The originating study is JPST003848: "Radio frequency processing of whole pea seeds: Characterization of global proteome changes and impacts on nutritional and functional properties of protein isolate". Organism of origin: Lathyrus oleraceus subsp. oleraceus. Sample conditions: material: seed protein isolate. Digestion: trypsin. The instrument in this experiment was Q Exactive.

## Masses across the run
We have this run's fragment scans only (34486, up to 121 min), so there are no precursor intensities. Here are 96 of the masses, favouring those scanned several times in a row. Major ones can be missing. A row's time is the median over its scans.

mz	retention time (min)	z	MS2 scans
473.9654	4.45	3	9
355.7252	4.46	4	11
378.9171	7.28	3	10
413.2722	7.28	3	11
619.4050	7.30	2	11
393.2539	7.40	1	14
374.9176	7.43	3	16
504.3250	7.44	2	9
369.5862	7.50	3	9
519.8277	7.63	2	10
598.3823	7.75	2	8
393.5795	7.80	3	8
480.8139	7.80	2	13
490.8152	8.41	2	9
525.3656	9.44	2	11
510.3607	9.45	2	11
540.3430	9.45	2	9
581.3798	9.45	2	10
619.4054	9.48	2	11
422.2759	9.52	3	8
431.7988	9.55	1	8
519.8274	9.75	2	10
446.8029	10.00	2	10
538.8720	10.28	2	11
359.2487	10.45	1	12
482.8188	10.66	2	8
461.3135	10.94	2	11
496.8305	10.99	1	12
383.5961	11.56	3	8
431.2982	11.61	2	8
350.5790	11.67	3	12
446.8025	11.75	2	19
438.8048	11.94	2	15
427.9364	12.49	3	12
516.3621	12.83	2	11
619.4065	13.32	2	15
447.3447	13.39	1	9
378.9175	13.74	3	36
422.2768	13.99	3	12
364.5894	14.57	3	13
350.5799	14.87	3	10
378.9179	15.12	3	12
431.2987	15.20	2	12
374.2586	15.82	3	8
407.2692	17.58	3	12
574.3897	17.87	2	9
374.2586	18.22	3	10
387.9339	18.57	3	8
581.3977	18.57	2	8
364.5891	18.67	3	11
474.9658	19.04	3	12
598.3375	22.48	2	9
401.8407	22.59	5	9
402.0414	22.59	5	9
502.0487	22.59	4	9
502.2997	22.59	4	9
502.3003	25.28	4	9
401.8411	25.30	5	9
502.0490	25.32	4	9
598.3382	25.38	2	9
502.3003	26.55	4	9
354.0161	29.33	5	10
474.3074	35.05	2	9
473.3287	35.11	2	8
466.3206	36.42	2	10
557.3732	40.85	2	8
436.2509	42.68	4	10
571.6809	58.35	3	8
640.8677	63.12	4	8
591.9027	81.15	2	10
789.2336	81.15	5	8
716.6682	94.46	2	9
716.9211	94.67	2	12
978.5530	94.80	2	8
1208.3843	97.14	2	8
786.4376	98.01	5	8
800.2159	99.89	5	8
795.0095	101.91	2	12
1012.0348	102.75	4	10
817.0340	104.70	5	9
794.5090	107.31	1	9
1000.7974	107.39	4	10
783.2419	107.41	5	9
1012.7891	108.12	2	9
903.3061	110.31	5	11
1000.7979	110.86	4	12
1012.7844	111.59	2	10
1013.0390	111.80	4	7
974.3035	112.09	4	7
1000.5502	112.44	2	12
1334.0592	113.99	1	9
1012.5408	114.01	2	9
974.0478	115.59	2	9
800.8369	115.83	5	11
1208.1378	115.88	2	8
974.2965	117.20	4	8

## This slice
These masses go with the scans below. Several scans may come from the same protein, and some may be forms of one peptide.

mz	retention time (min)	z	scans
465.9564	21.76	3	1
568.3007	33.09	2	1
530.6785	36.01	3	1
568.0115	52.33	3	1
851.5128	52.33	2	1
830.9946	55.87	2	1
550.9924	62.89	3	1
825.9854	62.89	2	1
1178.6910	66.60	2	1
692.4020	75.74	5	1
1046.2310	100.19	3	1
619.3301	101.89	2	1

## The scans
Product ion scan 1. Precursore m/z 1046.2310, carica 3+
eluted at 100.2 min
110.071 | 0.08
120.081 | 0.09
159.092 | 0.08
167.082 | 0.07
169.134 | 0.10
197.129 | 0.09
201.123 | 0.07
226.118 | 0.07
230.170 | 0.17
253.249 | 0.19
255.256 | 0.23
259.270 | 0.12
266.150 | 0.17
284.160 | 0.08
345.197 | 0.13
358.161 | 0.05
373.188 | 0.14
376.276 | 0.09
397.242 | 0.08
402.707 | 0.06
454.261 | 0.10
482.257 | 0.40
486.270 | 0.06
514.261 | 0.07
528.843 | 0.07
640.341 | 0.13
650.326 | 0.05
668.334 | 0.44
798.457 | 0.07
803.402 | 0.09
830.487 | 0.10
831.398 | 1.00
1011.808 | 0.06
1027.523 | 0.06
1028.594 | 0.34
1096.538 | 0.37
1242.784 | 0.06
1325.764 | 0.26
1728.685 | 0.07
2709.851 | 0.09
Possible peptides:
1) [TMT6plex]-DHWYPVSLIEDLNPSLPTPFQLLGR (highly likely, 90%)
Source protein: Rieske domain-containing protein (KIW84_074573, A0A9D4VT61)
Annotation: b4 831.398 | b3 668.334 | b2 482.257 | b7-18 1096.538 | y9 1028.594 | y12 1325.764 | int. PVS-18 266.150 | tag ion 230.170 | int. PFQ 373.188 | b1 345.197 | a3 640.341 | int. PV-28 169.134 | a2 454.261 | y7 830.487 | immonium F 120.081 | a4 803.402 | int. PV 197.129 | int. PVS 284.160 | immonium H 110.071 | int. PVSL 397.242 | immonium W 159.092 | b6^2 514.261 | int. SL 201.123 | b6 1027.523 | int. PFQL 486.270 | int. IED 358.161 | b3-18 650.326

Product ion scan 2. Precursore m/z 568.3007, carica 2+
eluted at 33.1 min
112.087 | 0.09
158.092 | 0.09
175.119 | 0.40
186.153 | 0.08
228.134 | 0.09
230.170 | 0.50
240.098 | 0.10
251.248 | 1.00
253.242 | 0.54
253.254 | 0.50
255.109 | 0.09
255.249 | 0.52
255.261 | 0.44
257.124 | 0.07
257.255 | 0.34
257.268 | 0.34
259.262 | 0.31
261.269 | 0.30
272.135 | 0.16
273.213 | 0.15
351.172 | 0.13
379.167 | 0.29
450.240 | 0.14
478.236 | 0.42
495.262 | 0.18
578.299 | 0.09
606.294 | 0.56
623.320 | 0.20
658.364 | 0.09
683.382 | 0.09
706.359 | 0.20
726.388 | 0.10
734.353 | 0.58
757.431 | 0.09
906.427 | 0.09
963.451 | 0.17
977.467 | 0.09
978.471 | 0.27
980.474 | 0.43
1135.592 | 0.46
Possible peptides:
1) [+229.1629]-C[+45.9877]VQQINR (highly likely, 90%)
Source protein: Hsp70-Hsp90 organizing protein 2 (KIW84_025240, A0A9D4YIN8)
Annotation: b4 734.353 | b3 606.294 | tag ion 230.170 | precursor 1135.592 | b2 478.236 | y1 175.119 | b1 379.167 | a4 706.359 | y2-17 272.135 | a2 450.240 | a1 351.172 | a3 578.299 | immonium R-17 112.087 | y6 757.431 | y1-17 158.092 | y5 658.364

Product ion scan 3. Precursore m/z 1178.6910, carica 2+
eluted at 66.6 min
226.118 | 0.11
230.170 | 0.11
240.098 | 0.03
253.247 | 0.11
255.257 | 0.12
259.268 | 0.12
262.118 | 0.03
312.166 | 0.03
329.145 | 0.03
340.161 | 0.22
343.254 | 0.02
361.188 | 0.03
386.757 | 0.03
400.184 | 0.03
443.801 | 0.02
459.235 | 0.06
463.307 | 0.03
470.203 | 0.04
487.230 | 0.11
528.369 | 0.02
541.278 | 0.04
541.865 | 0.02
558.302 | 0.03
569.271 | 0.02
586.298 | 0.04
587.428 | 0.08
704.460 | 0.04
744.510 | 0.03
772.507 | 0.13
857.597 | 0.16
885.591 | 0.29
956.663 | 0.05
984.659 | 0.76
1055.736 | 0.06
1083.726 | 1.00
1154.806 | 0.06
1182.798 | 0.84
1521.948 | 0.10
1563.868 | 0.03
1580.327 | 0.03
Possible peptides:
1) [TMT6plex]-K[TMT6plex]GQLVVVPQNFVVSQQAG (highly likely, 90%)
Source protein: Cupin type-1 domain-containing protein (KIW84_061704, A0A9D4W4Y0)
Annotation: b6 1083.726 | b7 1182.798 | b5 984.659 | b4 885.591 | int. PQN 340.161 | a4 857.597 | b3 772.507 | tag ion 230.170 | int. PQNF 487.230 | int. PQ 226.118 | b10 1521.948 | b1 587.428 | a7 1154.806 | a6 1055.736 | a5 956.663 | b9^2 704.460 | int. PQNFV 586.298 | a3 744.510 | int. NFV 361.188 | int. NF 262.118

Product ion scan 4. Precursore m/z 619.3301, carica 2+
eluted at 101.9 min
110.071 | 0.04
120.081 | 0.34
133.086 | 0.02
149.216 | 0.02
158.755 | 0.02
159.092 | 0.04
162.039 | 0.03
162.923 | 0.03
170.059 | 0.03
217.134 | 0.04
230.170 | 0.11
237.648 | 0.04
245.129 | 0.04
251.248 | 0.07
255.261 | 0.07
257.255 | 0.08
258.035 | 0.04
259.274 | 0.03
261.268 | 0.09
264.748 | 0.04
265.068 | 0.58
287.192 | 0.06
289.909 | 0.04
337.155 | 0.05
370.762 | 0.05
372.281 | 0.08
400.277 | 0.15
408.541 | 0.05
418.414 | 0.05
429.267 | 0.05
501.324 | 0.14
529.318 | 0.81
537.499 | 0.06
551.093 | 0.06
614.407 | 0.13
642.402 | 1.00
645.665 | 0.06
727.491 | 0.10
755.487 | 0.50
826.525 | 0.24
Possible peptides:
1) [+229.1629]-GLEILAFPC[+45.9877] (highly likely, 90%)
Source protein: Glutathione peroxidase (KIW84_070882, A0A9D4ZU59)
Annotation: b4 642.402 | b3 529.318 | y2 265.068 | b5 755.487 | immonium F 120.081 | b6 826.525 | b2 400.277 | a3 501.324 | a4 614.407 | tag ion 230.170 | a5 727.491 | a2 372.281 | b1 287.192 | int. FP 245.129 | int. FP-28 217.134

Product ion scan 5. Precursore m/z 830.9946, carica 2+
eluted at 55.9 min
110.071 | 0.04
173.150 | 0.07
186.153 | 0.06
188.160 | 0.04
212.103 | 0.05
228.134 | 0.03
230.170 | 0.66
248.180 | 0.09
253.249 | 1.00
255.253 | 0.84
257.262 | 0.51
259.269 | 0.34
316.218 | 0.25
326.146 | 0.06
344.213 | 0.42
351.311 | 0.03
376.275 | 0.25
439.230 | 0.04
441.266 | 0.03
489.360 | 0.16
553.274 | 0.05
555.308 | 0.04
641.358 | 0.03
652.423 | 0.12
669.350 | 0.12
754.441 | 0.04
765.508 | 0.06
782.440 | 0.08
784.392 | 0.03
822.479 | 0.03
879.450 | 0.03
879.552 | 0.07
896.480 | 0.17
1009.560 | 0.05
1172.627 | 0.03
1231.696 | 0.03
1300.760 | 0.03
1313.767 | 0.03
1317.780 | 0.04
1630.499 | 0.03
Possible peptides:
1) [TMT6plex]-NPNNLNLYLK[TMT6plex] (almost certain, 99%)
Source protein: Hsp70-Hsp90 organizing protein 2 (KIW84_025240, A0A9D4YIN8)
Annotation: tag ion 230.170 | b1 344.213 | a1 316.218 | y1 376.275 | b6 896.480 | y2 489.360 | b4 669.350 | y3 652.423 | b5 782.440 | y5 879.552 | int. PNN 326.146 | y4 765.508 | int. PNNLN 553.274 | b7 1009.560 | b3 555.308 | y9 1317.780 | a5 754.441 | int. PNNL 439.230 | b8 1172.627 | b2 441.266 | b6-17 879.450 | precursor-17^2 822.479 | a4 641.358

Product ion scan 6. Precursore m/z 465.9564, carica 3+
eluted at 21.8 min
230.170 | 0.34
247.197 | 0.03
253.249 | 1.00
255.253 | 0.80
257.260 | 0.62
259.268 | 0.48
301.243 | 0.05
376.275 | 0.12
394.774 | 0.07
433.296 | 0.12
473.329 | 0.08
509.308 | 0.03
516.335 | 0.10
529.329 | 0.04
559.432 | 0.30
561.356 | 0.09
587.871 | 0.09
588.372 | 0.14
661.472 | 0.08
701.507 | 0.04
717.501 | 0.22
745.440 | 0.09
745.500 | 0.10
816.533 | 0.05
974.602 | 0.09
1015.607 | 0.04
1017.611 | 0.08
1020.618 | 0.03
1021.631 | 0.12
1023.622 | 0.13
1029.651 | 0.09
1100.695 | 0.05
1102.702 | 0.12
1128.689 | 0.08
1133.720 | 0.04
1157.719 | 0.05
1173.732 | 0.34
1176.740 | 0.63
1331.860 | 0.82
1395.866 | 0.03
Possible peptides:
1) [TMT6plex]-K[TMT6plex]GTAM[Oxidation]GK[TMT6plex] (highly likely, 90%)
Source protein: Hsp70-Hsp90 organizing protein 2 (KIW84_025240, A0A9D4YIN8)
Annotation: tag ion 230.170 | a1 559.432 | a3 717.501 | y1 376.275 | y2 433.296 | b3 745.500 | y3-64 516.335 | y6-64 745.440 | b4 816.533 | precursor 1395.866

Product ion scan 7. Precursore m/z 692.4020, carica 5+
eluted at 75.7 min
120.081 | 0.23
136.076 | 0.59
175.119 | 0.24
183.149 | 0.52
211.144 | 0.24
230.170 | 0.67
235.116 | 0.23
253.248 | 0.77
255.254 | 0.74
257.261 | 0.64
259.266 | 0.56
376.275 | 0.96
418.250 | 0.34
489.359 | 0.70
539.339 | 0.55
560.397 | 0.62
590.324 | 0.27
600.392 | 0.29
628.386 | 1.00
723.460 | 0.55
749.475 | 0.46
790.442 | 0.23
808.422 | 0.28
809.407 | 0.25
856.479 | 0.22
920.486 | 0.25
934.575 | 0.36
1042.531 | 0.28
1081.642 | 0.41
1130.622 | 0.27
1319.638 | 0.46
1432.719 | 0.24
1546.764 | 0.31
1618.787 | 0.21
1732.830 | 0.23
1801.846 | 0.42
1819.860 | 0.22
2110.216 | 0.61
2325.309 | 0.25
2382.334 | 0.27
Possible peptides:
1) [TMT6plex]-FK[TMT6plex]AEFPVFDK[TMT6plex]VDVNGANAAPIYK[TMT6plex] as its M+1 isotope (about even, 45%)
2) [TMT6plex]-FK[TMT6plex]AEFPVFDK[TMT6plex]VDVN[Deamidated]GANAAPIYK[TMT6plex] (less likely, 10%)
3) another sequence or form (about even, 45%)
Source protein: Glutathione peroxidase (KIW84_070882, A0A9D4ZU59), if the peptide is right
Annotation, taking the likeliest candidate: y1 376.275 | tag ion 230.170 | immonium Y 136.076 | y2 539.339 | y4 749.475 | b5 1081.642 | b4 934.575 | immonium F 120.081

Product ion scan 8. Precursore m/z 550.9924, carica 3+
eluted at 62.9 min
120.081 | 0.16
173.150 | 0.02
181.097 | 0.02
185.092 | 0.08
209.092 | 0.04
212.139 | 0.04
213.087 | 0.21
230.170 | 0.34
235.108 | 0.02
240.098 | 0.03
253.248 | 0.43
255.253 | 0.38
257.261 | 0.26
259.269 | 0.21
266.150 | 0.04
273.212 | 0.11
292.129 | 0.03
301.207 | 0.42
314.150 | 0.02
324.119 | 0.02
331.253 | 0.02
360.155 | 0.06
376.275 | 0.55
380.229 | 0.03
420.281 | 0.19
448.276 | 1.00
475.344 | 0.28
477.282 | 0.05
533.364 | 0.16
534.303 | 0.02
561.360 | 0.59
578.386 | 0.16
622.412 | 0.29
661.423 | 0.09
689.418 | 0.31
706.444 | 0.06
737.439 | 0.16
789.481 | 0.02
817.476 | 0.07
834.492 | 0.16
Possible peptides:
1) [TMT6plex]-AFLQQPDFVK[TMT6plex] (almost certain, 99%)
Source protein: Hsp70-Hsp90 organizing protein 2 (KIW84_025240, A0A9D4YIN8)
Annotation: b2 448.276 | b3 561.360 | y1 376.275 | b1 301.207 | tag ion 230.170 | b4 689.418 | y3 622.412 | y2 475.344 | int. PD 213.087 | a2 420.281 | y4 737.439 | a3 533.364 | y5 834.492 | immonium F 120.081 | a1 273.212 | a4 661.423 | int. PD-28 185.092 | b5 817.476 | int. PDF 360.155 | a5 789.481

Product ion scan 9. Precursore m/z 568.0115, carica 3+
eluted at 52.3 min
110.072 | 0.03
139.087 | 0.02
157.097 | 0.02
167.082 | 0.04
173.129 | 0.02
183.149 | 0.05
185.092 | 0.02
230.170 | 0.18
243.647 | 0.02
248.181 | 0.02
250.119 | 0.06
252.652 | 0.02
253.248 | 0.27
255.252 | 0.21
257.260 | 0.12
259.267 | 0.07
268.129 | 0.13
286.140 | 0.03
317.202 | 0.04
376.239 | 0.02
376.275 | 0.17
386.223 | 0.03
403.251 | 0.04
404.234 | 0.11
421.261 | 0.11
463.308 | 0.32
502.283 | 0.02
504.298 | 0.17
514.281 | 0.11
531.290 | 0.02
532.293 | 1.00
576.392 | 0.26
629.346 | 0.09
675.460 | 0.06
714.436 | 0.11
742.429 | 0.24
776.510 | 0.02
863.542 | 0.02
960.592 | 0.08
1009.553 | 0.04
Possible peptides:
1) [TMT6plex]-SSQPLPSTVLSK[TMT6plex] (almost certain, 99%)
Source protein: Rieske domain-containing protein (KIW84_074573, A0A9D4VT61)
Annotation: b3 532.293 | y2 463.308 | y3 576.392 | b5 742.429 | tag ion 230.170 | a3 504.298 | y1 376.275 | int. PST-18 268.129 | b2 404.234 | a5 714.436 | b3-18 514.281 | b4 629.346 | y7 960.592 | y4 675.460 | int. PS-18 167.082 | b8-18 1009.553 | b1 317.202 | b2-18 386.223 | int. PST 286.140 | int. PS-28 157.097 | y6 863.542 | int. PS 185.092 | y5 776.510 | a2 376.239

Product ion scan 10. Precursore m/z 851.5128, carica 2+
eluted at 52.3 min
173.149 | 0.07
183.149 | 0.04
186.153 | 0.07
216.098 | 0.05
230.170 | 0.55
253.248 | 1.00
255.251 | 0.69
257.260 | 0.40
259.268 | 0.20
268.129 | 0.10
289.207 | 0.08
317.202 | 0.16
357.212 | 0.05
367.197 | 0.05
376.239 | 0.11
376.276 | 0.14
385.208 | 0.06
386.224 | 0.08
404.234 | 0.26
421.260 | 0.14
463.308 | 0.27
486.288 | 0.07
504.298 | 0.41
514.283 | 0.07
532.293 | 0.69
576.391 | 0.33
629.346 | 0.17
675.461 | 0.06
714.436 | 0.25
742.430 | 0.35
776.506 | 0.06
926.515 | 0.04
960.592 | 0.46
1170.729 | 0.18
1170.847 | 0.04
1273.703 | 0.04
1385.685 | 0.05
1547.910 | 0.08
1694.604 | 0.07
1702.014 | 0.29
The same neutral mass as scan 9, at another charge and at about the same time. The peaks in common include that scan's b4, b5, y1, y2, y3, y4, y5 and y7.
Possible peptides:
1) [TMT6plex]-SSQPLPSTVLSK[TMT6plex] (almost certain, 99%)
Source protein: Rieske domain-containing protein (KIW84_074573, A0A9D4VT61)
Annotation: b3 532.293 | tag ion 230.170 | y7 960.592 | a3 504.298 | b5 742.430 | y3 576.391 | precursor 1702.014 | y2 463.308 | b2 404.234 | a5 714.436 | y9 1170.729 | b4 629.346 | b1 317.202 | y1 376.276 | a2 376.239 | a1 289.207 | b2-18 386.224 | b3-18 514.283 | int. PSTV 385.208 | y4 675.461 | y5 776.506 | int. SQ 216.098 | b7 926.515

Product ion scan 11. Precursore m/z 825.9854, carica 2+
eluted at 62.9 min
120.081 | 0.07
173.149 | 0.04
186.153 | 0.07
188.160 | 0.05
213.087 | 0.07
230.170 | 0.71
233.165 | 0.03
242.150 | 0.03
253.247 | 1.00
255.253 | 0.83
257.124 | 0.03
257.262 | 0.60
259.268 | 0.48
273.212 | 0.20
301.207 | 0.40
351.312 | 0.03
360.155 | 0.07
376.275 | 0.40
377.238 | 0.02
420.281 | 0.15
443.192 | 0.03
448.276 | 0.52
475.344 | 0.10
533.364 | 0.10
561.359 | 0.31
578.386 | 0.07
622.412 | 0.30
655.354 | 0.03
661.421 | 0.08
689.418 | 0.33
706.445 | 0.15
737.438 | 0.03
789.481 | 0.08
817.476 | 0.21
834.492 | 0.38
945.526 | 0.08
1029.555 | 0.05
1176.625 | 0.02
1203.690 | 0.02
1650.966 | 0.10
Same neutral mass as scan 8, in a different charge state and at about the same time. The peaks in common include that scan's b3, b4, b5, y1, y2, y3, y4 and y5.
Possible peptides:
1) [TMT6plex]-AFLQQPDFVK[TMT6plex] (almost certain, 99%)
Source protein: Hsp70-Hsp90 organizing protein 2 (KIW84_025240, A0A9D4YIN8)
Annotation: tag ion 230.170 | b2 448.276 | b1 301.207 | y1 376.275 | y5 834.492 | b4 689.418 | b3 561.359 | y3 622.412 | b5 817.476 | a1 273.212 | a2 420.281 | a3 533.364 | y2 475.344 | precursor 1650.966 | y6-17 945.526 | a4 661.421 | a5 789.481 | int. PD 213.087 | int. PDF 360.155 | immonium F 120.081 | b7 1029.555 | y4 737.438 | int. LQ 242.150 | int. QQ 257.124 | b8 1176.625 | y8 1203.690

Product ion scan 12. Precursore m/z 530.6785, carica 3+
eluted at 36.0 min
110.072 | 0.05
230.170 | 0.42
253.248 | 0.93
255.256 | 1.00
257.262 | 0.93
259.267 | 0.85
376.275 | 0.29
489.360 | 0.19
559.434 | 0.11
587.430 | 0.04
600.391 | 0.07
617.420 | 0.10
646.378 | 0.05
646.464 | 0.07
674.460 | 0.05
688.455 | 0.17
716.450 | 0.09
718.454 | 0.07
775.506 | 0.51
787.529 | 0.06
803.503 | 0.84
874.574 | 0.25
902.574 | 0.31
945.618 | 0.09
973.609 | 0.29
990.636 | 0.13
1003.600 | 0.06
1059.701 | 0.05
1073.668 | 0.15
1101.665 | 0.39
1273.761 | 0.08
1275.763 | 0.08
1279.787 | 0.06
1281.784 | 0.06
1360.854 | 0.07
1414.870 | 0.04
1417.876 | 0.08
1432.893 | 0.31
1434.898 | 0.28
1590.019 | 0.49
Possible peptides:
1) [TMT6plex]-K[TMT6plex]SEVAQIK[TMT6plex] (almost certain, 99%)
Source protein: Cupin type-1 domain-containing protein (KIW84_061704, A0A9D4W4Y0)
Annotation: b3 803.503 | a3 775.506 | precursor 1590.019 | tag ion 230.170 | b6 1101.665 | b4 902.574 | b5 973.609 | y1 376.275 | a4 874.574 | y2 489.360 | y4 688.455 | a6 1073.668 | a1 559.434 | y3 617.420 | a5 945.618 | a2 646.464 | y3-17 600.391 | y7 1003.600 | y5 787.529 | b2 674.460 | b1 587.430

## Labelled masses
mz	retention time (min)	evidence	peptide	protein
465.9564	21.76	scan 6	[TMT6plex]-K[TMT6plex]GTAM[Oxidation]GK[TMT6plex]	Hsp70-Hsp90 organizing protein 2 (A0A9D4YIN8)
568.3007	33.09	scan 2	[+229.1629]-C[+45.9877]VQQINR	Hsp70-Hsp90 organizing protein 2 (A0A9D4YIN8)
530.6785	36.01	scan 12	[TMT6plex]-K[TMT6plex]SEVAQIK[TMT6plex]	Cupin type-1 domain-containing protein (A0A9D4W4Y0)
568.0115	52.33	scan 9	[TMT6plex]-SSQPLPSTVLSK[TMT6plex]	Rieske domain-containing protein (A0A9D4VT61)
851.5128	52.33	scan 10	[TMT6plex]-SSQPLPSTVLSK[TMT6plex]	Rieske domain-containing protein (A0A9D4VT61)
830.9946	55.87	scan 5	[TMT6plex]-NPNNLNLYLK[TMT6plex]	Hsp70-Hsp90 organizing protein 2 (A0A9D4YIN8)
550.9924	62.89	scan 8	[TMT6plex]-AFLQQPDFVK[TMT6plex]	Hsp70-Hsp90 organizing protein 2 (A0A9D4YIN8)
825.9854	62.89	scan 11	[TMT6plex]-AFLQQPDFVK[TMT6plex]	Hsp70-Hsp90 organizing protein 2 (A0A9D4YIN8)
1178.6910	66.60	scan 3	[TMT6plex]-K[TMT6plex]GQLVVVPQNFVVSQQAG	Cupin type-1 domain-containing protein (A0A9D4W4Y0)
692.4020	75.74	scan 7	[TMT6plex]-FK[TMT6plex]AEFPVFDK[TMT6plex]VDVNGANAAPIYK[TMT6plex] as its M+1 isotope (only a guess)	Glutathione peroxidase (A0A9D4ZU59), if the peptide is right
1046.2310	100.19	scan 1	[TMT6plex]-DHWYPVSLIEDLNPSLPTPFQLLGR	Rieske domain-containing protein (A0A9D4VT61)
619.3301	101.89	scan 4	[+229.1629]-GLEILAFPC[+45.9877]	Glutathione peroxidase (A0A9D4ZU59)

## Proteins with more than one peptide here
- Scans 1, 9 and 10: 2 peptides of Rieske domain-containing protein (KIW84_074573, A0A9D4VT61). These scans cover residues 91-115 and 441-452 of its 538 residues.
- Scans 2, 5, 6, 8 and 11: 4 peptides of Hsp70-Hsp90 organizing protein 2 (KIW84_025240, A0A9D4YIN8). These scans cover residues 153-162, 170-179, 333-339 and 502-508 of its 580 residues.
- Scans 3 and 12: 2 peptides of Cupin type-1 domain-containing protein (KIW84_061704, A0A9D4W4Y0). These scans cover residues 493-510 and 551-558 of its 572 residues.